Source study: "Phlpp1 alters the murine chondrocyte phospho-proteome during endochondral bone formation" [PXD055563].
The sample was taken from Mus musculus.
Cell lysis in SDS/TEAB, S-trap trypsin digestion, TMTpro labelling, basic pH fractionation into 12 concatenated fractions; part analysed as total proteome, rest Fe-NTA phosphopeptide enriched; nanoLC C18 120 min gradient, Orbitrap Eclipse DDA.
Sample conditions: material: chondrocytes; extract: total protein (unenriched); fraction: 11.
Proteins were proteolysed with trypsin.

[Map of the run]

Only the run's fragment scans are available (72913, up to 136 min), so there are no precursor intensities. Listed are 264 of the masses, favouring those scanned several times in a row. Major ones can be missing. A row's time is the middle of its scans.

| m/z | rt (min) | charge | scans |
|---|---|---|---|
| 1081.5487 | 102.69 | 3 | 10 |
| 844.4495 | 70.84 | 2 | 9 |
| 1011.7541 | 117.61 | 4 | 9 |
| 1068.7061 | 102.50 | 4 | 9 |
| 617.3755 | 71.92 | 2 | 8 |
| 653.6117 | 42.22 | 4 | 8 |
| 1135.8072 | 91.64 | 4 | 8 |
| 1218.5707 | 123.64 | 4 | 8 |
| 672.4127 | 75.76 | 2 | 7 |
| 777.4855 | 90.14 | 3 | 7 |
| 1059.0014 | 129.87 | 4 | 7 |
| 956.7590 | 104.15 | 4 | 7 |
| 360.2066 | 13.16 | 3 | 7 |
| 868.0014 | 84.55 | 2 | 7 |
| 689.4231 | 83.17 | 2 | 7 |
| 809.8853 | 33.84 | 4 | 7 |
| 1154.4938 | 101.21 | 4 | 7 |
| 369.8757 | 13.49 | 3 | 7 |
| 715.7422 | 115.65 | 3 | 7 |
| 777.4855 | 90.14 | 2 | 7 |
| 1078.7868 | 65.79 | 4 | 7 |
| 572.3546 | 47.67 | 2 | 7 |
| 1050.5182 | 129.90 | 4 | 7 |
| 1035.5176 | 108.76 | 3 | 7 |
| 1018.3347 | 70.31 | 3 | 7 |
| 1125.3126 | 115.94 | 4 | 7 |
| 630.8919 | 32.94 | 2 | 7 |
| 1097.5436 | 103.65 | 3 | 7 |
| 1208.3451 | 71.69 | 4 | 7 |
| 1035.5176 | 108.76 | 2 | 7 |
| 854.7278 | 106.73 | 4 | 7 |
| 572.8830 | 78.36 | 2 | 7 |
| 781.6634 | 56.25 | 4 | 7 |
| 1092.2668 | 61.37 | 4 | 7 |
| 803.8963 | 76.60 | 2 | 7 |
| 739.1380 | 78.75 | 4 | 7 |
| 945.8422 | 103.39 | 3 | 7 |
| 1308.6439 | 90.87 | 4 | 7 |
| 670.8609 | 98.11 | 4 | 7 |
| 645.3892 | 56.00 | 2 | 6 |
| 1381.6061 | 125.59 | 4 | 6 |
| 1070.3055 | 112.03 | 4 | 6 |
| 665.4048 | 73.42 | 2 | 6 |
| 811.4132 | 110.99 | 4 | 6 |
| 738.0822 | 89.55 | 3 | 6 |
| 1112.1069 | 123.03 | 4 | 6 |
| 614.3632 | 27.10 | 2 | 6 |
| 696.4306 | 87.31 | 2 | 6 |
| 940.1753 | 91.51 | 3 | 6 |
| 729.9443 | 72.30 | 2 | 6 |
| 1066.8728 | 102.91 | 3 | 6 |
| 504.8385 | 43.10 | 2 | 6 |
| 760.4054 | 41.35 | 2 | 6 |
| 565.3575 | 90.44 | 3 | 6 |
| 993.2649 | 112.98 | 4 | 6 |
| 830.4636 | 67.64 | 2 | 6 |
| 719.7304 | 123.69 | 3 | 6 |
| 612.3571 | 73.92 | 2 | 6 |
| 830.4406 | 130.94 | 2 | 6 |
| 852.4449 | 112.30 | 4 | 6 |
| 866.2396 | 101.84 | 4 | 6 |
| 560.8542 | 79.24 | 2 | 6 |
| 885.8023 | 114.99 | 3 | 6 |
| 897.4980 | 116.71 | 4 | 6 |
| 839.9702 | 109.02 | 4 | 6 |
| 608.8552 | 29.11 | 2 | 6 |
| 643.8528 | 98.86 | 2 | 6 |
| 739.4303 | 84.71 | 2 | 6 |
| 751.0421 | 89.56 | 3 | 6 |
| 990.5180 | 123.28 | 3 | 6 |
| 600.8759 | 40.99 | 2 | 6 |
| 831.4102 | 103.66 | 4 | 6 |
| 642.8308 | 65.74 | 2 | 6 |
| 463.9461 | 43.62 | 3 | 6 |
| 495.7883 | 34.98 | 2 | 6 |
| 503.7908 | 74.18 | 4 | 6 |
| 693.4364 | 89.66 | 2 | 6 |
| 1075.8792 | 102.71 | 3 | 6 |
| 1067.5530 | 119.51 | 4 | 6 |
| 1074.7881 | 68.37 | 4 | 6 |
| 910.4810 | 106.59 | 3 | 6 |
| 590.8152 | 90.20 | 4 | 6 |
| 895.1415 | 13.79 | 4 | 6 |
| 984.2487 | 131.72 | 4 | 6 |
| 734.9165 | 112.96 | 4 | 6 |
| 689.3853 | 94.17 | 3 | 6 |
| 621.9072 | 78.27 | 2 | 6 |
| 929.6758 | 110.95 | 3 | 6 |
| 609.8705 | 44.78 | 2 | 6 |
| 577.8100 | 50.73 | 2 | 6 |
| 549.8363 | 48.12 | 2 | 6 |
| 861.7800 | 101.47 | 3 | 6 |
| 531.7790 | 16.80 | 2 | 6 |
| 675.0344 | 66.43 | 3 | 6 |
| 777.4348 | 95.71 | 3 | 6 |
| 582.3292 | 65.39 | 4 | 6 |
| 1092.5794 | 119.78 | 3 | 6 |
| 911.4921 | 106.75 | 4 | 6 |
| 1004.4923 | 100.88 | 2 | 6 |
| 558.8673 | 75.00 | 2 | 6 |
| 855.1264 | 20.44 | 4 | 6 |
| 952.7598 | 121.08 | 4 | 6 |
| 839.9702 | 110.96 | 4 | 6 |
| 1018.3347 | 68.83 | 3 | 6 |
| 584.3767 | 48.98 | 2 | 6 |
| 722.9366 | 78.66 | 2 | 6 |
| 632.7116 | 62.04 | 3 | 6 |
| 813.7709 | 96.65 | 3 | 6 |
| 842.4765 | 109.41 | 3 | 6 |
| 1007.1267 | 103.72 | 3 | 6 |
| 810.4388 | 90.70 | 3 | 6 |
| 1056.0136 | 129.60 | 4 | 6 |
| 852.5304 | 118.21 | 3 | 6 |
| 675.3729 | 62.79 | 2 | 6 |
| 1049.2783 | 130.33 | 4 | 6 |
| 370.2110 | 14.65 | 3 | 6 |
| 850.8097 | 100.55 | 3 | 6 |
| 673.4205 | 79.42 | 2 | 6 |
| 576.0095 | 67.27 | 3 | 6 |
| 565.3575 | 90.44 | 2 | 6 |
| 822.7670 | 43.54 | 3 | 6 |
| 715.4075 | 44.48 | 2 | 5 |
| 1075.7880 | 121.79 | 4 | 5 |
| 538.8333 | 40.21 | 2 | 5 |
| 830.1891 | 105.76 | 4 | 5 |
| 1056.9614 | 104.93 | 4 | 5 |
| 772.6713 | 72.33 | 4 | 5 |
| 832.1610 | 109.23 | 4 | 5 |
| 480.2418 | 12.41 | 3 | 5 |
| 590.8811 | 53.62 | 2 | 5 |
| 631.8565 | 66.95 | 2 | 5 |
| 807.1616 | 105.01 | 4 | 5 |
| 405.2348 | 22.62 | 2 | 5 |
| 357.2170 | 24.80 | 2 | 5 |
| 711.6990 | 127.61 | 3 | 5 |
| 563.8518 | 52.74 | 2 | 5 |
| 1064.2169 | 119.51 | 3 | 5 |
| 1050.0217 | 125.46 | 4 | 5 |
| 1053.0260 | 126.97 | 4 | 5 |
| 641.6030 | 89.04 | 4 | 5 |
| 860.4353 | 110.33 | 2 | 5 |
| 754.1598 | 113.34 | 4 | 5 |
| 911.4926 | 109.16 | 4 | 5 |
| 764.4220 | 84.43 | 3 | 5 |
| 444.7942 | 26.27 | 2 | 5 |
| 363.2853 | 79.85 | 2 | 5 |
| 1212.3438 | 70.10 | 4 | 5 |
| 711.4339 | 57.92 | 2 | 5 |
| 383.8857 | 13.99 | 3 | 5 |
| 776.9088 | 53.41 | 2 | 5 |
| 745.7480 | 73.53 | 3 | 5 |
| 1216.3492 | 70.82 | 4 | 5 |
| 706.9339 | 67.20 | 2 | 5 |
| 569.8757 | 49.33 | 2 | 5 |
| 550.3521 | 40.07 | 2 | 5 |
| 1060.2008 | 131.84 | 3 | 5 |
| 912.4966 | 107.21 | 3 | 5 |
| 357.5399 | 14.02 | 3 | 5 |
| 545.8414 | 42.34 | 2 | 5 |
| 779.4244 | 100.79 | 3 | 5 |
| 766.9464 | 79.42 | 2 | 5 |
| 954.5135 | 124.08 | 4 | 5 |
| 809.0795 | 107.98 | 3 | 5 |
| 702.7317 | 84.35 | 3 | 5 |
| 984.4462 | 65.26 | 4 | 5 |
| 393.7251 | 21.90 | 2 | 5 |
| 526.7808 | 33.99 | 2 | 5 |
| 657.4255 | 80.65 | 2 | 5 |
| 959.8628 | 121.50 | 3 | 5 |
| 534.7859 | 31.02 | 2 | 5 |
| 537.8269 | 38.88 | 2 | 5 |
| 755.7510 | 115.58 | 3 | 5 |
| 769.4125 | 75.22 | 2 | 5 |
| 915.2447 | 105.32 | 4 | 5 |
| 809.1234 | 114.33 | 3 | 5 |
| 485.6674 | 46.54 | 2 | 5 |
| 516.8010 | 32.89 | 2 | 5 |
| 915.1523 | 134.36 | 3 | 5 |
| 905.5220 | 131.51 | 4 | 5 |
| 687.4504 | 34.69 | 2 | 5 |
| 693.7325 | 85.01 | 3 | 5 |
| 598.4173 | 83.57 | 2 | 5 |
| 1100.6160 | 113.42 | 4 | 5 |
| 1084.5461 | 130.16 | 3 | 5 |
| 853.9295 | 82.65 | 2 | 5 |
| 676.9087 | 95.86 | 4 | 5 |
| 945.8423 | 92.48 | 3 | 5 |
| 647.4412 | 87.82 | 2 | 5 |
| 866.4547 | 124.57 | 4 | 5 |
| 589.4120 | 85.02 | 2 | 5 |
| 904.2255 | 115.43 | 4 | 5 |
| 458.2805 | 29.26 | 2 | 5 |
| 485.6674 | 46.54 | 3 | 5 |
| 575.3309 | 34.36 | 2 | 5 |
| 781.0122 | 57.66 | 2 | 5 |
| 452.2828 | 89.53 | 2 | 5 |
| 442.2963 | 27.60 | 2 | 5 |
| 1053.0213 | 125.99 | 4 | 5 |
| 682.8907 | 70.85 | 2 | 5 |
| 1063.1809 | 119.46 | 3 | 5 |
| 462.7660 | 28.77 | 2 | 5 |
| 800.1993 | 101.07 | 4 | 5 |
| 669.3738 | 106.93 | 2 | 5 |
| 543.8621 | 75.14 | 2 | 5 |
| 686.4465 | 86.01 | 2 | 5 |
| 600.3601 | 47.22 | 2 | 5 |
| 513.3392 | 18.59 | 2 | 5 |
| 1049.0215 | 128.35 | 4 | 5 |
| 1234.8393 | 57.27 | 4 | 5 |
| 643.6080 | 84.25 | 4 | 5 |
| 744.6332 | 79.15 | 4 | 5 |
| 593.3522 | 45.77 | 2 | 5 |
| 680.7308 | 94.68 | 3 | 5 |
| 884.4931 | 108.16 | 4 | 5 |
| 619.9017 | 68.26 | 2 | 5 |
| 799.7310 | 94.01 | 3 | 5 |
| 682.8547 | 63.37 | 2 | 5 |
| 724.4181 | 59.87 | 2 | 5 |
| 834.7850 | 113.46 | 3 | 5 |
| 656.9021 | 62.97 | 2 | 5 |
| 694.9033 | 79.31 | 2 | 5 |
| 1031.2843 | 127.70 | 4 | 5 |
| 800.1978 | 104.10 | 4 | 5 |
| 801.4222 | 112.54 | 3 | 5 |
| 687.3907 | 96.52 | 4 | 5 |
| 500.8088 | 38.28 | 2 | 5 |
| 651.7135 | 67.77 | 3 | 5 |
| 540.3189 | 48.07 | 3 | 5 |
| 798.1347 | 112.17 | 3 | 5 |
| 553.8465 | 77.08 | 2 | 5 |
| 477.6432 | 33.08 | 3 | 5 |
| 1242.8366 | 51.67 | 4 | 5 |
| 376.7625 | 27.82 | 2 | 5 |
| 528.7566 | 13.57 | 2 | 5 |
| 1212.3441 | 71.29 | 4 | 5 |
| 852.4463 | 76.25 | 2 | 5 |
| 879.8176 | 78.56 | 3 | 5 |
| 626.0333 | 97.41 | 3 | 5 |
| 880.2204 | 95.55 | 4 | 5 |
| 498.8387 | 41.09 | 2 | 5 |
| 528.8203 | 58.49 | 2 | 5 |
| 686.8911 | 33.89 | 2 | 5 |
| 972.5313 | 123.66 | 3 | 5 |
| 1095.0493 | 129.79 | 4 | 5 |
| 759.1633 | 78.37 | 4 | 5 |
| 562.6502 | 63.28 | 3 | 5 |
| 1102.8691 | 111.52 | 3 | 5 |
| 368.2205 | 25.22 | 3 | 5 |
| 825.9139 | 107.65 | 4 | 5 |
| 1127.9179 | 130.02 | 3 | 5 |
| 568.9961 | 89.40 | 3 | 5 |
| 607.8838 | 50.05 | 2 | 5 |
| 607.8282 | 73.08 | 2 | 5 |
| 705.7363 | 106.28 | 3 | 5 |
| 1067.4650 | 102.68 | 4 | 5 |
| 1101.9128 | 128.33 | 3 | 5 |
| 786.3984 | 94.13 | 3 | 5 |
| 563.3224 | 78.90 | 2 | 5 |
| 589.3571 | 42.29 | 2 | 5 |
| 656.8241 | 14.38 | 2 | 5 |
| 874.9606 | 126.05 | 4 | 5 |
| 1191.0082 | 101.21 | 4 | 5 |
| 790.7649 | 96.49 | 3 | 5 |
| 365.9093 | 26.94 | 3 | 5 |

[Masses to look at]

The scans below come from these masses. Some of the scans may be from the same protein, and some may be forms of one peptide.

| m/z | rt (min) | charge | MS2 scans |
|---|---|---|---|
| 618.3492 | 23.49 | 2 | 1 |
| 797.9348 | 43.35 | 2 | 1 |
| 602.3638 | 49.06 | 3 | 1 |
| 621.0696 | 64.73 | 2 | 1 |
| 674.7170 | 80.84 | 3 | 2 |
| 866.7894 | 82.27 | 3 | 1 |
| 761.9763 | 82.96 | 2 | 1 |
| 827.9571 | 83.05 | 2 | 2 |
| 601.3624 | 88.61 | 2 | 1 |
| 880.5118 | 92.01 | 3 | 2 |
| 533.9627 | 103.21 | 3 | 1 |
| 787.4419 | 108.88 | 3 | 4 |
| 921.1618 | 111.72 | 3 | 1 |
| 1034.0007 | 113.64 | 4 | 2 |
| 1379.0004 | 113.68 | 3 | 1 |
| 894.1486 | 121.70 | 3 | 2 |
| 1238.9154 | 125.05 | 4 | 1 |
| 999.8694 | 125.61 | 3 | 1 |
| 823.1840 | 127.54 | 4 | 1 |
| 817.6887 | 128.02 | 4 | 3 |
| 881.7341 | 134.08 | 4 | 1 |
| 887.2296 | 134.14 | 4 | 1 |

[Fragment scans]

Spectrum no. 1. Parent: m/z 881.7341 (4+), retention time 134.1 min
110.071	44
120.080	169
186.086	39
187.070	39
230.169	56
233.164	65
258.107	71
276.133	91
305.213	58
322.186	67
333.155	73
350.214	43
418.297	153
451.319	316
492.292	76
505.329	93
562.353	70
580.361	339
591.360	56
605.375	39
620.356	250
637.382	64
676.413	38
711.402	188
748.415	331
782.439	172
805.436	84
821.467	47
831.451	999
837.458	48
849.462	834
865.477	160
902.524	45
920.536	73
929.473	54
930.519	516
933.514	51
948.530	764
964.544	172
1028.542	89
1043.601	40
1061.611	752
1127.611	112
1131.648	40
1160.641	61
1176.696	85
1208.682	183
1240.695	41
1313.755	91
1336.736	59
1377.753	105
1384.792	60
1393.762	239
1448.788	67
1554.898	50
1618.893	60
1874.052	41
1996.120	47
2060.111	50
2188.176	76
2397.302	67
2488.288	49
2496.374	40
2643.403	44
Marked peaks: 110.071 = imm(H) | 120.080 = imm(F) | 186.086 = internal QG | 187.070 = internal GE | 258.107 = internal AGE | 276.133 = internal FQ | 305.213 = intact tag | 322.186 = internal IAH | 333.155 = internal FQG | 418.297 = b1 | 451.319 = y1 | 505.329 = b2 | 562.353 = y2-H2O | 580.361 = y2 | 620.356 = b3 | 711.402 = y3 | 748.415 = b4 | 782.439 = y4 | 821.467 = a5 | 831.451 = b5-H2O | 849.462 = b5 | 865.477 = y5-CH4SO | 920.536 = a6 | 929.473 = y5 | 930.519 = b6-H2O | 948.530 = b6 | 964.544 = y6-CH4SO | 1028.542 = y6 | 1043.601 = b7-H2O | 1061.611 = b7 | 1127.611 = y7 | 1176.696 = y8-CH4SO | 1208.682 = b8 | 1240.695 = y8 | 1313.755 = y9-CH4SO | 1336.736 = b9 | 1377.753 = y9 | 1384.792 = y10-CH4SO | 1393.762 = b10 | 1448.788 = y10 | 1554.898 = y12-CH4SO | 1618.893 = y12 | 1874.052 = y15 | 1996.120 = y17-CH4SO | 2060.111 = y17 | 2188.176 = y19 | 2397.302 = b21 | 2496.374 = b22
Top hit: [+304.2071]-LSDQTVLFQGAGEAALGIAHLVVM[+15.9949]AMEK[+304.2071]
Assignment confidence: near certain
Could also be: none
Source protein: NADP-dependent malic enzyme (Me1, P06801)

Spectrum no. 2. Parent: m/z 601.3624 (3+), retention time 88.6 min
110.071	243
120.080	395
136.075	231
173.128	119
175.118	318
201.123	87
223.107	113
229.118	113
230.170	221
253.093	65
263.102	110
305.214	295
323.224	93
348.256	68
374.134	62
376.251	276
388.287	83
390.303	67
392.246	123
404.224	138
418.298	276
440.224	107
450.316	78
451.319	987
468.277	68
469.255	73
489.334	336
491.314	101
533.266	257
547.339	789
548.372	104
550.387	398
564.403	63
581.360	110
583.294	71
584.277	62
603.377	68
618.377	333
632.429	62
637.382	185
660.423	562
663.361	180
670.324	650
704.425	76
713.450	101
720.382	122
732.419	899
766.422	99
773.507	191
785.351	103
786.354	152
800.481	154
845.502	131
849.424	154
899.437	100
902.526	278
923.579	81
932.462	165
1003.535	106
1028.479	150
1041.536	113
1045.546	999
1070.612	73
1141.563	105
Marked peaks: 136.075 = imm(Y) | 305.214 = intact tag | 348.256 = a1 | 376.251 = b1 | 451.319 = y1 | 489.334 = b2 | 550.387 = y2 | 618.377 = b3 | 704.425 = a4 | 713.450 = y3 | 732.419 = b4 | 800.481 = y4 | 845.502 = b5 | 902.526 = b6 | 1070.612 = b8-H2O
Top hit: [+304.2071]-AIENLGVSYVK[+304.2071] via the M+1 peak
Assignment confidence: near certain
Could also be: none
Source protein: DNA primase large subunit (Prim2, P33610)

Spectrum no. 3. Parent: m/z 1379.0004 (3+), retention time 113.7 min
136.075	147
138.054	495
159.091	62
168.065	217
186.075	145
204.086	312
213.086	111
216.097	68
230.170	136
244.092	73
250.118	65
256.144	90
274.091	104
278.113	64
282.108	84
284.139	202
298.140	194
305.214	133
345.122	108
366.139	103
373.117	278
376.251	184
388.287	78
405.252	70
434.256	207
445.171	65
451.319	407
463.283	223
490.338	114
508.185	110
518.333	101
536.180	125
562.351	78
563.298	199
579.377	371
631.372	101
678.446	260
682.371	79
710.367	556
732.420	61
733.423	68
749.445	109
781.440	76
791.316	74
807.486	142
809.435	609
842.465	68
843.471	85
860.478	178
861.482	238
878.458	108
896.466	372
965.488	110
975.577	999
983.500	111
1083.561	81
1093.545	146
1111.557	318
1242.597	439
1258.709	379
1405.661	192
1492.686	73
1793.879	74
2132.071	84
Marked peaks: 136.075 = imm(Y) | 159.091 = imm(W) | 213.086 = internal PD | 216.097 = internal SQ | 244.092 = internal DQ | 250.118 = internal NY-CO | 256.144 = internal PW-CO | 278.113 = internal NY | 284.139 = internal PW | 298.140 = internal PAE | 305.214 = intact tag | 373.117 = internal PDC[+57.0215] | 434.256 = b1 | 451.319 = y1 | 536.180 = internal PDC[+57.0215]Y | 562.351 = y2-NH3 | 563.298 = b2 | 579.377 = y2 | 678.446 = y3 | 682.371 = a3 | 710.367 = b3 | 781.440 = a4 | 807.486 = y4 | 809.435 = b4 | 878.458 = b5-H2O | 896.466 = b5 | 965.488 = b6-H2O | 975.577 = y6 | 983.500 = b6 | 1083.561 = a7 | 1093.545 = b7-H2O | 1111.557 = b7 | 1242.597 = b8 | 1258.709 = y8 | 1405.661 = b9 | 1492.686 = b10 | 1793.879 = y12
Top hit: [+304.2071]-EEFVSSQMYSTNYDQILPDC[+57.0215]YPWPAEVQK[+304.2071] via the M+2 peak
Assignment confidence: near certain
Could also be: none
Source protein: NADP-dependent malic enzyme (Me1, P06801)

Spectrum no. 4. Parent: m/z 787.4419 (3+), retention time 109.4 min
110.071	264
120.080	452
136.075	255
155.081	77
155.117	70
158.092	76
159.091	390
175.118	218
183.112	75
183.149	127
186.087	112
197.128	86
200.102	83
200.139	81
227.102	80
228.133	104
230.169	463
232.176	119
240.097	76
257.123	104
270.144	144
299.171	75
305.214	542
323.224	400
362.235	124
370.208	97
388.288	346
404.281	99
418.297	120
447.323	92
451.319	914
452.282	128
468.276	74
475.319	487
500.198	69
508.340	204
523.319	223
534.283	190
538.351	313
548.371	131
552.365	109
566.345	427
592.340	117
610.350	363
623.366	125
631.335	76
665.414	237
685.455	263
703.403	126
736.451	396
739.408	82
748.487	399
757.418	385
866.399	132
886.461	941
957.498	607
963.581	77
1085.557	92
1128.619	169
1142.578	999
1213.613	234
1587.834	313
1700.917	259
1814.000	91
Marked peaks: 120.080 = imm(F) | 158.092 = internal QG-CO | 186.087 = internal QG | 200.102 = internal AQ | 200.139 = internal NI-CO | 228.133 = internal NI | 257.123 = internal AQG | 299.171 = internal LAN | 305.214 = intact tag | 370.208 = internal QGAL | 451.319 = y1 | 452.282 = b1 | 523.319 = b2 | 566.345 = y2 | 592.340 = b3-H2O | 610.350 = b3 | 665.414 = y3 | 736.451 = y4 | 739.408 = b4-H2O | 757.418 = b4 | 886.461 = b5 | 957.498 = b6 | 963.581 = y6 | 1085.557 = b7 | 1142.578 = b8 | 1213.613 = b9
Top hit: [+304.2071]-FASFEAQGALANIAVDK[+304.2071]
Assignment confidence: near certain
Could also be: none
Source protein: H-2 class II histocompatibility antigen, E-D alpha chain (H2-Ea, P01904) (or a close relative)

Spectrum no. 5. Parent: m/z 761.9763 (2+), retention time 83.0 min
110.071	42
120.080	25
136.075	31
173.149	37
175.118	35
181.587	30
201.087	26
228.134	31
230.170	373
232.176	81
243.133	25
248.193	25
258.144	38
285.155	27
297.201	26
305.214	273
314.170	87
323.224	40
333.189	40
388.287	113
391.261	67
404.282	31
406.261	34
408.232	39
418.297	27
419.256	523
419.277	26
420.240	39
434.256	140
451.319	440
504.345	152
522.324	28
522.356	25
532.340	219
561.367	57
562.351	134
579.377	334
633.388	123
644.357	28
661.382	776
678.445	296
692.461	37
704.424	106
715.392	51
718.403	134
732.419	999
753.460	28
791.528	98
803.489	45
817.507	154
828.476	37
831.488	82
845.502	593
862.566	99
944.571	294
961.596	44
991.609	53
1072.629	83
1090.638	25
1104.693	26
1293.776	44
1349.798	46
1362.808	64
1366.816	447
Marked peaks: 201.087 = internal EA | 228.134 = internal VQ | 243.133 = internal LE | 305.214 = intact tag | 314.170 = internal LEA | 391.261 = a1 | 419.256 = b1 | 451.319 = y1 | 504.345 = a2 | 532.340 = b2 | 561.367 = y2-H2O | 562.351 = y2-NH3 | 579.377 = y2 | 633.388 = a3 | 644.357 = b3-NH3 | 661.382 = b3 | 678.445 = y3 | 704.424 = a4 | 715.392 = b4-NH3 | 732.419 = b4 | 753.460 = precursor-NH3++ | 791.528 = y4 | 817.507 = a5 | 828.476 = b5-NH3 | 845.502 = b5 | 862.566 = y5 | 944.571 = b6 | 991.609 = y6 | 1072.629 = b7 | 1104.693 = y7
Top hit: [+304.2071]-NLEAIVQK[+304.2071]
Assignment confidence: near certain
Could also be: none
Source protein: NADP-dependent malic enzyme (Me1, P06801)

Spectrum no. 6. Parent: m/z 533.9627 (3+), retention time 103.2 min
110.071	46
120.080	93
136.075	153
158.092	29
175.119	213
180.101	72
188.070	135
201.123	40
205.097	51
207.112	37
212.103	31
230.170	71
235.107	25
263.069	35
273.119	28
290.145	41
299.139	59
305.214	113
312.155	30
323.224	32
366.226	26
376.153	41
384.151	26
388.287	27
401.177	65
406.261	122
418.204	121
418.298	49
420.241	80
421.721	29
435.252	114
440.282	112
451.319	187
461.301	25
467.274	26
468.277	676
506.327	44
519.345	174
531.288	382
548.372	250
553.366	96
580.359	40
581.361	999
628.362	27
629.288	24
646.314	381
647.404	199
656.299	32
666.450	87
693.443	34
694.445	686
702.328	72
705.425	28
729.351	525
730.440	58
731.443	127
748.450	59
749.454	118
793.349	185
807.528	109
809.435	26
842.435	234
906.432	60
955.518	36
Marked peaks: 136.075 = imm(Y) | 158.092 = y1-NH3 | 175.119 = y1 | 263.069 = internal M[+15.9949]D | 273.119 = y2-NH3 | 290.145 = y2 | 305.214 = intact tag | 376.153 = internal LM[+15.9949]D | 401.177 = y3-NH3 | 418.204 = y3 | 440.282 = a1 | 468.277 = b1 | 531.288 = y4 | 553.366 = a2 | 581.361 = b2 | 629.288 = y5-NH3 | 646.314 = y5 | 666.450 = a3 | 694.445 = b3 | 729.351 = y6-CH4SO | 793.349 = y6 | 807.528 = b4 | 842.435 = y7-CH4SO | 906.432 = y7 | 955.518 = y8-CH4SO
Top hit: [+304.2071]-YLLLM[+15.9949]DLQDR
Assignment confidence: near certain
Could also be: none
Source protein: NADP-dependent malic enzyme (Me1, P06801)

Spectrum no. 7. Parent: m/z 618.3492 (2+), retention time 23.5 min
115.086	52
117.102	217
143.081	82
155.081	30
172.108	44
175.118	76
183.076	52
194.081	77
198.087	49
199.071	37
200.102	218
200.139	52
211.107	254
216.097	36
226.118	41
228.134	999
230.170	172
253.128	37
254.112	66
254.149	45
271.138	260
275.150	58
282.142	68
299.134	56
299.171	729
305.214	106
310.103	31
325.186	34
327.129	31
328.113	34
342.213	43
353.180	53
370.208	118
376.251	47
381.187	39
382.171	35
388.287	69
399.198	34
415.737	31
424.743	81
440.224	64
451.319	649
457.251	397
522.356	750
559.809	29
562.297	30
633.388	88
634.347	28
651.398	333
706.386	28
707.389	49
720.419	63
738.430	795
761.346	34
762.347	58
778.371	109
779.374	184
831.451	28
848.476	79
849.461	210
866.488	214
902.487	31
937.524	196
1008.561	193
Marked peaks: 115.086 = internal AA-CO | 143.081 = internal AA | 172.108 = internal QA-CO | 198.087 = internal QS-H2O | 200.102 = internal QA | 200.139 = a2 | 211.107 = b2-NH3 | 216.097 = internal QS | 228.134 = b2 | 271.138 = internal QAA | 282.142 = b3-NH3 | 299.171 = b3 | 305.214 = intact tag | 342.213 = a4 | 353.180 = b4-NH3 | 370.208 = b4 | 399.198 = internal QAAQ | 424.743 = y5-H2O++ | 451.319 = y1 | 522.356 = y2 | 559.809 = y8-H2O++ | 633.388 = y3-H2O | 651.398 = y3 | 720.419 = y4-H2O | 738.430 = y4 | 848.476 = y5-H2O | 849.461 = y5-NH3 | 866.488 = y5 | 937.524 = y6 | 1008.561 = y7
Top hit: VQAAQSEAK[+304.2071]
Assignment confidence: near certain
Could also be: none
Source protein: MICOS complex subunit Mic60 (Immt, Q8CAQ8)

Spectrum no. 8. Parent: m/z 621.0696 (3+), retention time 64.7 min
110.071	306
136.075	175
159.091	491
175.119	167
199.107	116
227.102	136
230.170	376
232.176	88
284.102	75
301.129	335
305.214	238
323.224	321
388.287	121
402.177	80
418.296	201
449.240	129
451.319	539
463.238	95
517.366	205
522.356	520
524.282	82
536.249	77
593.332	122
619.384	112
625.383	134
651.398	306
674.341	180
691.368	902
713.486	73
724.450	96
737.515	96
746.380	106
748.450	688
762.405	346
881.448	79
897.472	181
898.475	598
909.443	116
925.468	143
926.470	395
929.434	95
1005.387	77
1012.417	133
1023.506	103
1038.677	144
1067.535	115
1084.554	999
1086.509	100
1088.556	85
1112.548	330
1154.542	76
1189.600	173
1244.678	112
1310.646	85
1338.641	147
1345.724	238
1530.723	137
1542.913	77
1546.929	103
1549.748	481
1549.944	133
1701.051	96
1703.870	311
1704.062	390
Marked peaks: 305.214 = intact tag | 451.319 = y1 | 625.383 = y3 | 724.450 = y4 | 737.515 = b1 | 1038.677 = b4
Top hit: [+304.2071]-K[+304.2071]ISTVVSSK[+304.2071]
Assignment confidence: very likely
Could also be: none
Source protein: Signal recognition particle 14 kDa protein (Srp14, P16254)

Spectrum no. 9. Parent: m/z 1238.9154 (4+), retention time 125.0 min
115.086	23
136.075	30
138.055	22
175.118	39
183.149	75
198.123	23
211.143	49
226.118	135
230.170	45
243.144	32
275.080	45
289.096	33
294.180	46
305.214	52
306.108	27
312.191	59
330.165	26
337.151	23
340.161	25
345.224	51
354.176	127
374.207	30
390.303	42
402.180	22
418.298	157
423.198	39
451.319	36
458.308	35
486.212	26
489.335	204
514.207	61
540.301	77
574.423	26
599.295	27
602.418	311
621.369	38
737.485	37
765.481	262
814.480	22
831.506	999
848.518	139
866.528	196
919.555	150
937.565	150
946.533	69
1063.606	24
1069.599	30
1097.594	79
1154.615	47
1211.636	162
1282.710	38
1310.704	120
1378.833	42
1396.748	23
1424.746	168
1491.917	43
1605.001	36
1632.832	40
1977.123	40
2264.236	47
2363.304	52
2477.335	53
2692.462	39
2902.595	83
Marked peaks: 136.075 = imm(Y) | 175.118 = y1 | 183.149 = internal LP-CO | 198.123 = internal PQ-CO | 211.143 = internal LP | 226.118 = internal PQ | 275.080 = internal C[+57.0215]GG | 289.096 = internal QC[+57.0215] | 294.180 = internal PIT-H2O | 305.214 = intact tag | 312.191 = internal PIT | 330.165 = internal TLD | 340.161 = internal NPQ | 345.224 = y3 | 354.176 = internal PQQ | 374.207 = internal PLY | 390.303 = a1 | 402.180 = internal QC[+57.0215]L | 418.298 = b1 | 458.308 = y4 | 489.335 = b2 | 514.207 = internal PQQC[+57.0215] | 540.301 = internal PITLD | 574.423 = a3 | 602.418 = b3 | 621.369 = y5 | 737.485 = a4 | 765.481 = b4 | 814.480 = y7-NH3 | 831.506 = y7 | 848.518 = b5-H2O | 866.528 = b5 | 919.555 = b6-H2O | 937.565 = b6 | 946.533 = y8 | 1069.599 = a7 | 1097.594 = b7 | 1154.615 = b8 | 1211.636 = b9 | 1282.710 = a10 | 1310.704 = b10 | 1378.833 = y9 | 1396.748 = a11 | 1424.746 = b11 | 1491.917 = y10 | 1605.001 = y11 | 1632.832 = b13-NH3 | 1977.123 = y14 | 2264.236 = y17 | 2363.304 = y18 | 2692.462 = y21 | 2902.595 = y23
Top hit: [+304.2071]-LALYTAC[+57.0215]GGVNPQQC[+57.0215]LPITLDVGTENEELLK[+304.2071]DPLYIGLR
Assignment confidence: near certain
Could also be: none
Source protein: NADP-dependent malic enzyme (Me1, P06801)

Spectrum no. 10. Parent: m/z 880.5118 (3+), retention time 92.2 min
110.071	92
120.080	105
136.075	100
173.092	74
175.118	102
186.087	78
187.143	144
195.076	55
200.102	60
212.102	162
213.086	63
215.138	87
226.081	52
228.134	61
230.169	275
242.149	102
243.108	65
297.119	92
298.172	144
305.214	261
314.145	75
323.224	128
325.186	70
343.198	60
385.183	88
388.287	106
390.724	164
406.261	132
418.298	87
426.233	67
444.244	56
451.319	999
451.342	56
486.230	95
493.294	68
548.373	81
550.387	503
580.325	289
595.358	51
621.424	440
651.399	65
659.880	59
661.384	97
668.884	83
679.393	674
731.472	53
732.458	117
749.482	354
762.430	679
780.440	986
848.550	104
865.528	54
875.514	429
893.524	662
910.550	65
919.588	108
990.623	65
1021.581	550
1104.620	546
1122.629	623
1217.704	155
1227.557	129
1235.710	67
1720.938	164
Marked peaks: 173.092 = internal TA | 186.087 = internal NA | 187.143 = internal TL-CO | 200.102 = internal AQ | 215.138 = internal TL | 228.134 = internal VQ | 242.149 = internal LQ | 243.108 = internal QN | 305.214 = intact tag | 314.145 = internal AQN | 325.186 = internal TLQ-H2O | 343.198 = internal TLQ | 385.183 = internal AQNA | 406.261 = b1 | 444.244 = internal TLQT | 451.319 = y1 | 493.294 = b2 | 550.387 = y2 | 580.325 = b3 | 621.424 = y3 | 651.399 = a4 | 661.384 = b4-H2O | 679.393 = b4 | 731.472 = y4-H2O | 732.458 = y4-NH3 | 749.482 = y4 | 762.430 = b5-H2O | 780.440 = b5 | 848.550 = y5 | 865.528 = a6 | 875.514 = b6-H2O | 893.524 = b6 | 919.588 = y6 | 990.623 = y7 | 1021.581 = b7 | 1104.620 = b8-H2O | 1122.629 = b8 | 1217.704 = b9-H2O | 1235.710 = b9 | 1720.938 = b14
Top hit: [+304.2071]-TSSVTLQTITAQNAAVQAVK[+304.2071]
Assignment confidence: near certain
Could also be: none
Source protein: MICOS complex subunit Mic60 (Immt, Q8CAQ8)

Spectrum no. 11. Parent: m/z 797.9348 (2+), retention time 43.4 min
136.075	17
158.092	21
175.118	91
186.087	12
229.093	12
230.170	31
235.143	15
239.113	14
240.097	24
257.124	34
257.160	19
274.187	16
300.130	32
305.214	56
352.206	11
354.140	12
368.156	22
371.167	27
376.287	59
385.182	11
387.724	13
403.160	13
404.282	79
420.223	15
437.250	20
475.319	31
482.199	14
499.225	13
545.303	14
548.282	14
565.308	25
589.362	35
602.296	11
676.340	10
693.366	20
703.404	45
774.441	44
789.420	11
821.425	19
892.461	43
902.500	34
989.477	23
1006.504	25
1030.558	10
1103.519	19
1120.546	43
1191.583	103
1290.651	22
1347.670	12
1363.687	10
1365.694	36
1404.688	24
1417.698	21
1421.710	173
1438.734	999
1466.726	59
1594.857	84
Marked peaks: 136.075 = imm(Y) | 158.092 = y1-NH3 | 175.118 = y1 | 257.160 = y2-NH3 | 274.187 = y2 | 300.130 = internal ANN | 305.214 = intact tag | 371.167 = internal ANNA | 376.287 = a1 | 385.182 = internal QQQ | 404.282 = b1 | 420.223 = y3-NH3 | 437.250 = y3 | 475.319 = b2 | 548.282 = y4-NH3 | 565.308 = y4 | 589.362 = b3 | 676.340 = y5-NH3 | 693.366 = y5 | 703.404 = b4 | 774.441 = b5 | 789.420 = precursor-NH3++ | 821.425 = y6 | 892.461 = y7 | 902.500 = b6 | 989.477 = y8-NH3 | 1006.504 = y8 | 1030.558 = b7 | 1103.519 = y9-NH3 | 1120.546 = y9 | 1191.583 = y10 | 1594.857 = precursor
Top hit: [+304.2071]-VANNAQQQYVR
Assignment confidence: near certain
Could also be: none
Source protein: ATP-dependent RNA helicase DDX54 (Ddx54, Q8K4L0)

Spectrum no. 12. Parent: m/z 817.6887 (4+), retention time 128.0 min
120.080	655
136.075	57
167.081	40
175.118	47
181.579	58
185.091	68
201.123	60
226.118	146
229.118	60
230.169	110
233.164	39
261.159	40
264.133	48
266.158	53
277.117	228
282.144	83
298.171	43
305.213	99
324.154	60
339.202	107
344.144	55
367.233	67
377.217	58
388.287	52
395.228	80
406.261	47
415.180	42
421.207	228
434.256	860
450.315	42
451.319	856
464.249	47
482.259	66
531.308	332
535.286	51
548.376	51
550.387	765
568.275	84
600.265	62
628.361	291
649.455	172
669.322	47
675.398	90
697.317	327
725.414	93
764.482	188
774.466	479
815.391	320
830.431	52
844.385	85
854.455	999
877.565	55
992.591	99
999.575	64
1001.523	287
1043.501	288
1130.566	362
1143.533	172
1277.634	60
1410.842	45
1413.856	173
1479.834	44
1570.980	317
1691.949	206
Marked peaks: 120.080 = imm(F) | 167.081 = internal PS-H2O | 185.091 = internal PS | 201.123 = internal SI | 229.118 = internal DL | 233.164 = internal FI-CO | 261.159 = internal FI | 264.133 = internal PPS-H2O | 277.117 = internal EF | 282.144 = internal PPS | 305.213 = intact tag | 324.154 = internal PPE | 344.144 = internal DLD | 395.228 = internal PPSI | 406.261 = a1 | 421.207 = internal PPPE | 434.256 = b1 | 451.319 = y1 | 482.259 = internal PPSIS | 531.308 = b2 | 550.387 = y2 | 568.275 = internal PPPEF | 600.265 = internal PPEFE | 628.361 = b3 | 649.455 = y3 | 697.317 = internal PPPEFE | 725.414 = b4 | 764.482 = y4 | 854.455 = b5 | 877.565 = y5 | 992.591 = y6 | 1001.523 = b6 | 1130.566 = b7 | 1277.634 = b8 | 1479.834 = y11-H2O | 1691.949 = y13
Top hit: [+304.2071]-EPPPEFEFIADPPSISAFDLDVVK[+304.2071]
Assignment confidence: near certain
Could also be: none
Source protein: Splicing factor 3A subunit 1 (Sf3a1, Q8K4Z5)

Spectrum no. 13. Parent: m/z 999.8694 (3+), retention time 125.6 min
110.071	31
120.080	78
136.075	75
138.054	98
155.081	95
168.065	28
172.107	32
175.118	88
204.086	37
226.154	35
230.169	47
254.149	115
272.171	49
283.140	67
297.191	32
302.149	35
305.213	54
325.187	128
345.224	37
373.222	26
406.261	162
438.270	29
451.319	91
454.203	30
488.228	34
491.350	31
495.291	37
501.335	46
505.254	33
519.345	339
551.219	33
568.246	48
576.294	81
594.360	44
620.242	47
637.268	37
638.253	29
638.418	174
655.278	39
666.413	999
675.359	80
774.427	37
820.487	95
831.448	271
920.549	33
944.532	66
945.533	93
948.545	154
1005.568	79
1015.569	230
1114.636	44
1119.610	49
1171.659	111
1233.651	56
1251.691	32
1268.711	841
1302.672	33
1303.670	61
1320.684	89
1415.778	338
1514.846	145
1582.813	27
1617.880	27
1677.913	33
Marked peaks: 120.080 = imm(F) | 136.075 = imm(Y) | 155.081 = internal PG | 175.118 = y1 | 254.149 = internal PGV | 283.140 = internal PGQ | 302.149 = internal FPG | 305.213 = intact tag | 325.187 = internal PGVA | 345.224 = y3 | 406.261 = b1 | 438.270 = internal PGVAL | 454.203 = internal PGQGN | 488.228 = y4-NH3 | 491.350 = a2 | 495.291 = internal PGVALG | 501.335 = b2-H2O | 505.254 = y4 | 519.345 = b2 | 568.246 = internal PGQGNN | 576.294 = y5 | 638.418 = a3 | 666.413 = b3 | 675.359 = y6 | 774.427 = y7 | 820.487 = b5 | 831.448 = y8 | 920.549 = a6 | 944.532 = y9 | 948.545 = b6 | 1005.568 = b7 | 1015.569 = y10 | 1114.636 = y11 | 1119.610 = b8 | 1171.659 = y12 | 1233.651 = b9 | 1251.691 = y13-NH3 | 1268.711 = y13 | 1302.672 = b10-H2O | 1320.684 = b10 | 1415.778 = y14 | 1514.846 = y15 | 1582.813 = b12 | 1677.913 = y16
Top hit: [+304.2071]-TLFPGQGNNSYVFPGVALGVVAC[+57.0215]GLR
Assignment confidence: near certain
Could also be: none
Source protein: NADP-dependent malic enzyme (Me1, P06801)

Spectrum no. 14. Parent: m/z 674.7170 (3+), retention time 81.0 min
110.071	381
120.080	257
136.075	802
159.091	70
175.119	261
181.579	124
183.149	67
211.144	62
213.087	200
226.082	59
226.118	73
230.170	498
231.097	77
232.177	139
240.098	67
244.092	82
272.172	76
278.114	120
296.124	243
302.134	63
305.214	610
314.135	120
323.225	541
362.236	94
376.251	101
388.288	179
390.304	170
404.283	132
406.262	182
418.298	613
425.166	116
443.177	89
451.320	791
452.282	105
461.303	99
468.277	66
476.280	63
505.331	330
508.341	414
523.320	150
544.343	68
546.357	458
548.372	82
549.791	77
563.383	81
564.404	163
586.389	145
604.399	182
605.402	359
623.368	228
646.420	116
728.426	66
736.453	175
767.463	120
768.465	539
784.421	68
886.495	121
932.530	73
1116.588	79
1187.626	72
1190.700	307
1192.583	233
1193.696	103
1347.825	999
Marked peaks: 296.124 = internal PDT-H2O | 302.134 = internal TEA | 305.214 = intact tag | 314.135 = internal PDT | 390.304 = a1 | 418.298 = b1 | 443.177 = internal PDTE | 451.320 = y1 | 508.341 = y2 | 546.357 = b2 | 623.368 = y3 | 646.420 = a3 | 736.453 = y4 | 886.495 = b5 | 1116.588 = b7 | 1187.626 = b8
Top hit: [+304.2071]-LQQPDTEAVLN[+0.9840]GK[+304.2071]
Assignment confidence: near certain
Could also be: none
Source protein: Methylosome subunit pICln (Clns1a, Q923F1)

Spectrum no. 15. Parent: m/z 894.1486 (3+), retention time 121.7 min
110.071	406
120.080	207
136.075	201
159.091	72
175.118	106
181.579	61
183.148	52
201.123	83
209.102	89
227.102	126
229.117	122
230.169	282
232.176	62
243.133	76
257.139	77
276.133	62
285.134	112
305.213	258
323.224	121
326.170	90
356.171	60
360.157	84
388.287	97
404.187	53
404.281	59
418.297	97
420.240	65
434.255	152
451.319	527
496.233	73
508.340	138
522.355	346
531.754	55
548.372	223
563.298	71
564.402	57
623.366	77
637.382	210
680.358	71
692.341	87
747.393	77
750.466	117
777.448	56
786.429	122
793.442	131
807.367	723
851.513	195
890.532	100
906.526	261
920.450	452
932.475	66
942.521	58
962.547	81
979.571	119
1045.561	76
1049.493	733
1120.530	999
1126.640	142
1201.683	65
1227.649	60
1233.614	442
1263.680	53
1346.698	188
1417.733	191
Marked peaks: 110.071 = imm(H) | 120.080 = imm(F) | 201.123 = internal DL-CO | 209.102 = internal AH | 229.117 = internal DL | 243.133 = internal LE | 257.139 = internal HF-CO | 276.133 = internal FQ | 285.134 = internal HF | 305.213 = intact tag | 356.171 = internal AHF | 434.255 = b1 | 451.319 = y1 | 522.355 = y2 | 563.298 = b2 | 637.382 = y3 | 692.341 = b3 | 750.466 = y4 | 807.367 = b4 | 851.513 = y5 | 920.450 = b5 | 962.547 = y6-NH3 | 979.571 = y6 | 1049.493 = b6 | 1120.530 = b7 | 1126.640 = y7 | 1233.614 = b8 | 1346.698 = b9 | 1417.733 = b10
Top hit: [+304.2071]-EEEDLEALIAHFQTLDAK[+304.2071]
Assignment confidence: near certain
Could also be: none
Source protein: Kelch domain-containing protein 4 (Klhdc4, Q921I2)

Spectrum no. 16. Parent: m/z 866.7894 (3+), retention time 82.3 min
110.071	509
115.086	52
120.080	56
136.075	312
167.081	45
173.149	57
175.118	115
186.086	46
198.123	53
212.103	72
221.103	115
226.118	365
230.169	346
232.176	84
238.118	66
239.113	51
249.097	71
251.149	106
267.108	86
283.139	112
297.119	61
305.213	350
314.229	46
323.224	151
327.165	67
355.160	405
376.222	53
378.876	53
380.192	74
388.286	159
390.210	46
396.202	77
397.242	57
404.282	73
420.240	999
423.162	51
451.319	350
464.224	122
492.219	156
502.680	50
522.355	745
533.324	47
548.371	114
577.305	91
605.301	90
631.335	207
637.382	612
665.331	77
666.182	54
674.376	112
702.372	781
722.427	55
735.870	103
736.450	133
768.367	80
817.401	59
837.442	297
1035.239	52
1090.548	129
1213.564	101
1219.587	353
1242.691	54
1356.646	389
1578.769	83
Marked peaks: 110.071 = imm(H) | 136.075 = imm(Y) | 186.086 = internal NA | 198.123 = internal PQ-CO | 212.103 = internal PN | 226.118 = internal PQ | 239.113 = internal EH-CO | 249.097 = internal EH-H2O | 251.149 = internal HL | 267.108 = internal EH | 283.139 = internal PNA | 305.213 = intact tag | 355.160 = internal PQE | 376.222 = internal LYV | 380.192 = internal EHL | 420.240 = b1 | 451.319 = y1 | 492.219 = internal PQEH | 522.355 = y2 | 605.301 = internal PQEHL | 631.335 = b3 | 637.382 = y3 | 674.376 = a4 | 702.372 = b4 | 736.450 = y4 | 768.367 = internal PQEHLY | 1090.548 = b7 | 1219.587 = b8 | 1356.646 = b9
Top hit: [+304.2071]-DPNAYPQEHLYVMVN[+0.9840]AK[+304.2071]
Assignment confidence: near certain
Could also be: none
Source protein: Methylosome subunit pICln (Clns1a, Q923F1)

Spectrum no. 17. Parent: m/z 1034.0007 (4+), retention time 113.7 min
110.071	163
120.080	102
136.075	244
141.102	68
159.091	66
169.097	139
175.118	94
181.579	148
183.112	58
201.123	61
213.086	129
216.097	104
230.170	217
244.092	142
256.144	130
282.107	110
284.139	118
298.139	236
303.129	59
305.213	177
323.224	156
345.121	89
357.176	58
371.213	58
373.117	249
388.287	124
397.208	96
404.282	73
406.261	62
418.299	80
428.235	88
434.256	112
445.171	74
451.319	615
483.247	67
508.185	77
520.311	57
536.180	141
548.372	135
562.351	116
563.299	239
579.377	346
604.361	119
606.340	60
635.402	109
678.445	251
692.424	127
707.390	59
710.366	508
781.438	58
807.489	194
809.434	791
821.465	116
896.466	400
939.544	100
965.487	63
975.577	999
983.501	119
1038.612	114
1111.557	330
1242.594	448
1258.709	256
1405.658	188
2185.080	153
Marked peaks: 120.080 = imm(F) | 136.075 = imm(Y) | 141.102 = internal PA-CO | 159.091 = imm(W) | 169.097 = internal PA | 213.086 = internal PD | 216.097 = internal SQ | 244.092 = internal DQ | 256.144 = internal PW-CO | 284.139 = internal PW | 298.139 = internal PAE | 303.129 = internal SSQ | 305.213 = intact tag | 357.176 = internal DQI | 373.117 = internal PDC[+57.0215] | 397.208 = internal PAEV | 406.261 = a1 | 434.256 = b1 | 451.319 = y1 | 536.180 = internal PDC[+57.0215]Y | 562.351 = y2-NH3 | 563.299 = b2 | 579.377 = y2 | 678.445 = y3 | 710.366 = b3 | 781.438 = a4 | 807.489 = y4 | 809.434 = b4 | 896.466 = b5 | 965.487 = b6-H2O | 975.577 = y6 | 983.501 = b6 | 1111.557 = b7 | 1242.594 = b8 | 1258.709 = y8 | 1405.658 = b9
Top hit: [+304.2071]-EEFVSSQMYSTNYDQILPDC[+57.0215]YPWPAEVQK[+304.2071]
Assignment confidence: near certain
Could also be: none
Source protein: NADP-dependent malic enzyme (Me1, P06801)

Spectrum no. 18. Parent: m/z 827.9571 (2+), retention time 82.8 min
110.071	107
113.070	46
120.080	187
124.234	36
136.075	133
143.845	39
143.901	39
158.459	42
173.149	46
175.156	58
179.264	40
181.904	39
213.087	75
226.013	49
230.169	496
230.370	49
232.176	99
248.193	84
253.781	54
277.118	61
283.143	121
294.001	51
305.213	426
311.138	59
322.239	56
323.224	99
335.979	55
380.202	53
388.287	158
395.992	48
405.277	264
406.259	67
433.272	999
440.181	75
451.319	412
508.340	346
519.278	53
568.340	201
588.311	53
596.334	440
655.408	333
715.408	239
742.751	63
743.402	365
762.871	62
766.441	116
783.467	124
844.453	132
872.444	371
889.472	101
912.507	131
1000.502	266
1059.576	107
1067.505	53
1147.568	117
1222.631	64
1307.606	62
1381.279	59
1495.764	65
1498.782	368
Marked peaks: 120.080 = imm(F) | 136.075 = imm(Y) | 277.118 = internal FE | 283.143 = internal YF-CO | 305.213 = intact tag | 311.138 = internal YF | 405.277 = a1 | 433.272 = b1 | 440.181 = internal YFE | 451.319 = y1 | 508.340 = y2 | 568.340 = a2 | 596.334 = b2 | 655.408 = y3 | 715.408 = a3 | 743.402 = b3 | 766.441 = y4-NH3 | 783.467 = y4 | 844.453 = a4 | 872.444 = b4 | 912.507 = y5 | 1000.502 = b5 | 1059.576 = y6 | 1147.568 = b6 | 1222.631 = y7
Top hit: [+304.2071]-QYFEQFGK[+304.2071]
Assignment confidence: near certain
Could also be: none
Source protein: RNA-binding protein Musashi homolog 2 (Msi2, Q920Q6)

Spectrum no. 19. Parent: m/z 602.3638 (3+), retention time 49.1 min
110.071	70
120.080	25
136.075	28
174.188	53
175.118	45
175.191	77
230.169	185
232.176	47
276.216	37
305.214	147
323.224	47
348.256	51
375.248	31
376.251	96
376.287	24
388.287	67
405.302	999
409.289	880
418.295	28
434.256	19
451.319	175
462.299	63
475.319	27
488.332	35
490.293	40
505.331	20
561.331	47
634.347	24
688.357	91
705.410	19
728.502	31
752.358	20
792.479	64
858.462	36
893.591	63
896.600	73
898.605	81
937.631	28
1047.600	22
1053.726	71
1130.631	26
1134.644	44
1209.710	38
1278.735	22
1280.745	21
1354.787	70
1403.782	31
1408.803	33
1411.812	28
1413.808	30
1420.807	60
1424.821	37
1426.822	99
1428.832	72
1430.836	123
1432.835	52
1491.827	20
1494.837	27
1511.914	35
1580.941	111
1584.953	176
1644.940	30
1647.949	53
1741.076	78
Marked peaks: 305.214 = intact tag | 348.256 = a1 | 376.251 = b1 | 451.319 = y1 | 462.299 = a2 | 490.293 = b2 | 688.357 = b4-CH4SO | 752.358 = b4 | 858.462 = b6-CH4SO | 1053.726 = y4 | 1411.812 = y7-H2O
Top hit: [+304.2071]-ANM[+15.9949]DGLK[+304.2071]K[+304.2071]
Assignment confidence: very likely
Could also be: none
Source protein: Signal recognition particle 14 kDa protein (Srp14, P16254)

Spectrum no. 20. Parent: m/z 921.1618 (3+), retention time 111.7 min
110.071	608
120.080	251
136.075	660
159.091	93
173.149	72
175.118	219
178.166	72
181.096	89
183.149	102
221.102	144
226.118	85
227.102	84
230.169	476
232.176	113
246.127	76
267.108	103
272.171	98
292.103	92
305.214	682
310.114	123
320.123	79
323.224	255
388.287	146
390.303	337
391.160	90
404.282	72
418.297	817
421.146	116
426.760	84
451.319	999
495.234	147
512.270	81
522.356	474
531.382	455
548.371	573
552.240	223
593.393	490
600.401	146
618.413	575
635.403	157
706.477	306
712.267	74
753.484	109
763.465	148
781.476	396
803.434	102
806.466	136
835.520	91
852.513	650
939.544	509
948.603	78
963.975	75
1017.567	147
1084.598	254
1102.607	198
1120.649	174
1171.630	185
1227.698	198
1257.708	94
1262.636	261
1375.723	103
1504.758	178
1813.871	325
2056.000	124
Marked peaks: 110.071 = imm(H) | 136.075 = imm(Y) | 267.108 = internal EH | 305.214 = intact tag | 310.114 = internal HGD | 390.303 = a1 | 418.297 = b1 | 451.319 = y1 | 522.356 = y2 | 531.382 = b2 | 593.393 = y3 | 600.401 = b3-H2O | 618.413 = b3 | 706.477 = y4 | 753.484 = a4 | 763.465 = b4-H2O | 781.476 = b4 | 835.520 = y5 | 852.513 = b5 | 939.544 = b6 | 948.603 = y6 | 963.975 = b14++ | 1084.598 = b7-H2O | 1102.607 = b7 | 1120.649 = y8 | 1257.708 = y9 | 1262.636 = b8 | 1375.723 = b9 | 1504.758 = b10 | 1813.871 = b13 | 2056.000 = b15
Top hit: [+304.2071]-LLSYASYC[+57.0215]IEHGDLELAAK[+304.2071]
Assignment confidence: near certain
Could also be: none
Source protein: MICOS complex subunit Mic60 (Immt, Q8CAQ8)

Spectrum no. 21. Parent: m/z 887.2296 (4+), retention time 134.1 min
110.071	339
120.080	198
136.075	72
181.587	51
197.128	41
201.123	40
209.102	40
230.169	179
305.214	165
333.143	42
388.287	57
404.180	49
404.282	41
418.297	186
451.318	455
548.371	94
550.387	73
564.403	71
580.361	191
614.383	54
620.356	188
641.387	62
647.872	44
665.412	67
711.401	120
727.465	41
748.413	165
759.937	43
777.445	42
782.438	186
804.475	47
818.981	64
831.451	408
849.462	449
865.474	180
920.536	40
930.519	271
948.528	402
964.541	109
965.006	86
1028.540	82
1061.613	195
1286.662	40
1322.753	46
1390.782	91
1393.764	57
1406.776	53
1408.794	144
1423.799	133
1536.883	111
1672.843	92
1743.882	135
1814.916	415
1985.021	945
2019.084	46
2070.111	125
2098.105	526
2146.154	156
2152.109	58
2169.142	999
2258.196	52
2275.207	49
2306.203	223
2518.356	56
Compared with scan 1, the neutral mass is about 21.98 Da heavier. The peaks in common include that scan's b6, b7, b10, y1, y2, y3, y4 and y6. Shifted by that mass: scan 1's b22 to 2518.356.
Marked peaks: 110.071 = imm(H) | 120.080 = imm(F) | 201.123 = internal TV | 209.102 = internal AH | 305.214 = intact tag | 418.297 = b1 | 451.318 = y1 | 580.361 = y2 | 620.356 = b3 | 711.401 = y3 | 748.413 = b4 | 782.438 = y4 | 831.451 = b5-H2O | 849.462 = b5 | 865.474 = y5-CH4SO | 920.536 = a6 | 930.519 = b6-H2O | 948.528 = b6 | 964.541 = y6-CH4SO | 1028.540 = y6 | 1061.613 = b7 | 1393.764 = b10 | 1672.843 = b13 | 1743.882 = b14 | 1814.916 = b15 | 1985.021 = b17 | 2070.111 = a18 | 2098.105 = b18 | 2146.154 = y19-CH4SO | 2152.109 = b19-NH3 | 2169.142 = b19 | 2306.203 = b20 | 2518.356 = b22
Top hit: [+304.2071]-LSDQTVLFQGAGEAALGIAHLVVM[+15.9949]AMEK[+304.2071] plus a sodium ion in place of a proton (+21.982 Da), site not determined
Assignment confidence: very likely
Could also be: none
Source protein: NADP-dependent malic enzyme (Me1, P06801)

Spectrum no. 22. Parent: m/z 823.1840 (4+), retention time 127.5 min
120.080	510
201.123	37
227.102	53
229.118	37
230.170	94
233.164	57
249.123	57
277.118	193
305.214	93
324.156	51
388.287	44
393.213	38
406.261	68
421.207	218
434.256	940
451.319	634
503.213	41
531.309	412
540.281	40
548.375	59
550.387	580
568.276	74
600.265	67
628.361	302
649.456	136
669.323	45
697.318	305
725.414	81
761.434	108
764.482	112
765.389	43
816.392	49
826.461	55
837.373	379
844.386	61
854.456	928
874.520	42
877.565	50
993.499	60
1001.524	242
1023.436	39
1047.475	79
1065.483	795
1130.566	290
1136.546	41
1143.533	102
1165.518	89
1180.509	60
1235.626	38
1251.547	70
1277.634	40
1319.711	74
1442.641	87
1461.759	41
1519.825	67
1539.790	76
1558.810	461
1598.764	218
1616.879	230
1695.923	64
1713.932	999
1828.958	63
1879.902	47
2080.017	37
Relative to scan 12, this peptide measures about 21.98 Da heavier. Recurring here: scan 12's b6, b7, b8, y1, y2, y3, y4 and y5. Shifted by that mass: that scan's y13 to 1713.932.
Marked peaks: 120.080 = imm(F) | 201.123 = internal SI | 227.102 = internal PE | 229.118 = internal LD | 249.123 = internal EF-CO | 277.118 = internal EF | 305.214 = intact tag | 324.156 = internal PPE | 406.261 = a1 | 421.207 = internal PPPE | 434.256 = b1 | 451.319 = y1 | 503.213 = internal PEFE | 531.309 = b2 | 550.387 = y2 | 568.276 = internal PPPEF | 600.265 = internal PPEFE | 628.361 = b3 | 649.456 = y3 | 697.318 = internal PPPEFE | 725.414 = b4 | 764.482 = y4 | 826.461 = a5 | 854.456 = b5 | 877.565 = y5 | 1001.524 = b6 | 1130.566 = b7 | 1277.634 = b8 | 1319.711 = y9 | 1461.759 = b10 | 1519.825 = y11 | 1616.879 = y12 | 1695.923 = y13-H2O | 1713.932 = y13 | 1828.958 = y14
Top hit: [+304.2071]-EPPPEFEFIADPPSISAFDLDVVK[+304.2071] plus a sodium ion in place of a proton (+21.982 Da), site not determined
Assignment confidence: very likely
Could also be: none
Source protein: Splicing factor 3A subunit 1 (Sf3a1, Q8K4Z5)

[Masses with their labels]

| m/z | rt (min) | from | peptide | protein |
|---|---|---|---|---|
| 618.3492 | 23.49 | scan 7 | VQAAQSEAK[+304.2071] | Immt |
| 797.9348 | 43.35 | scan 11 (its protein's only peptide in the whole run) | [+304.2071]-VANNAQQQYVR | Ddx54 (rests on one peptide) |
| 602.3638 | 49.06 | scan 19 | [+304.2071]-ANM[+15.9949]DGLK[+304.2071]K[+304.2071] | Srp14 |
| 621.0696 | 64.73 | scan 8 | [+304.2071]-K[+304.2071]ISTVVSSK[+304.2071] | Srp14 |
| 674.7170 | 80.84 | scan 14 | [+304.2071]-LQQPDTEAVLN[+0.9840]GK[+304.2071] | Clns1a |
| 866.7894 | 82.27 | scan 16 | [+304.2071]-DPNAYPQEHLYVMVN[+0.9840]AK[+304.2071] | Clns1a |
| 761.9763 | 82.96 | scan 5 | [+304.2071]-NLEAIVQK[+304.2071] | Me1 |
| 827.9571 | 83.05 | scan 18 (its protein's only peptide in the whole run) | [+304.2071]-QYFEQFGK[+304.2071] | Msi2 (rests on one peptide) |
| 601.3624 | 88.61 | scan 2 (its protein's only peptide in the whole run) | [+304.2071]-AIENLGVSYVK[+304.2071] via the M+1 peak | Prim2 (rests on one peptide) |
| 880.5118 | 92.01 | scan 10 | [+304.2071]-TSSVTLQTITAQNAAVQAVK[+304.2071] | Immt |
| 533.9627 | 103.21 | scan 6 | [+304.2071]-YLLLM[+15.9949]DLQDR | Me1 |
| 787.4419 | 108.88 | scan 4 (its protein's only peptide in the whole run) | [+304.2071]-FASFEAQGALANIAVDK[+304.2071] | H2-Ea (or a close relative) (rests on one peptide) |
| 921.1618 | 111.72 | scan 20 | [+304.2071]-LLSYASYC[+57.0215]IEHGDLELAAK[+304.2071] | Immt |
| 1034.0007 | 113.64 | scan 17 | [+304.2071]-EEFVSSQMYSTNYDQILPDC[+57.0215]YPWPAEVQK[+304.2071] | Me1 |
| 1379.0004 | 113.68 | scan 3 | [+304.2071]-EEFVSSQMYSTNYDQILPDC[+57.0215]YPWPAEVQK[+304.2071] via the M+2 peak | Me1 |
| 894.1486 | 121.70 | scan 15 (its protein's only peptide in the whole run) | [+304.2071]-EEEDLEALIAHFQTLDAK[+304.2071] | Klhdc4 (rests on one peptide) |
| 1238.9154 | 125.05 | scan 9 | [+304.2071]-LALYTAC[+57.0215]GGVNPQQC[+57.0215]LPITLDVGTENEELLK[+304.2071]DPLYIGLR | Me1 |
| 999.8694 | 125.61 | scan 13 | [+304.2071]-TLFPGQGNNSYVFPGVALGVVAC[+57.0215]GLR | Me1 |
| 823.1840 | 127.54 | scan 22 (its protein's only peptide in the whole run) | [+304.2071]-EPPPEFEFIADPPSISAFDLDVVK[+304.2071], carrying a sodium ion in place of a proton (+21.982 Da) at an undetermined site | Sf3a1 (rests on one peptide) |
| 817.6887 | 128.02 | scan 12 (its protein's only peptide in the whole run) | [+304.2071]-EPPPEFEFIADPPSISAFDLDVVK[+304.2071] | Sf3a1 (rests on one peptide) |
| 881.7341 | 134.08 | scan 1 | [+304.2071]-LSDQTVLFQGAGEAALGIAHLVVM[+15.9949]AMEK[+304.2071] | Me1 |
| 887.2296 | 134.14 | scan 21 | [+304.2071]-LSDQTVLFQGAGEAALGIAHLVVM[+15.9949]AMEK[+304.2071] with a sodium ion in place of a proton (+21.982 Da) (unlocalised) | Me1 |

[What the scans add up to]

- Scans 1, 3, 5, 6, 9, 13, 17 and 21: 6 peptides of NADP-dependent malic enzyme (Me1, P06801). These scans cover residues 72-81, 174-212, 292-319, 363-370, 446-471 and 537-565 of its 572 residues.
- Scans 7, 10 and 20: 3 peptides of MICOS complex subunit Mic60 (Immt, Q8CAQ8). These scans cover residues 230-249, 344-352 and 689-707 of its 757 residues.
- Scans 8 and 19: 2 peptides of Signal recognition particle 14 kDa protein (Srp14, P16254). These scans cover residues 66-74 and 89-96 of its 110 residues.
- Scans 14 and 16: 2 peptides of Methylosome subunit pICln (Clns1a, Q923F1). These scans cover residues 23-35 and 74-90 of its 241 residues.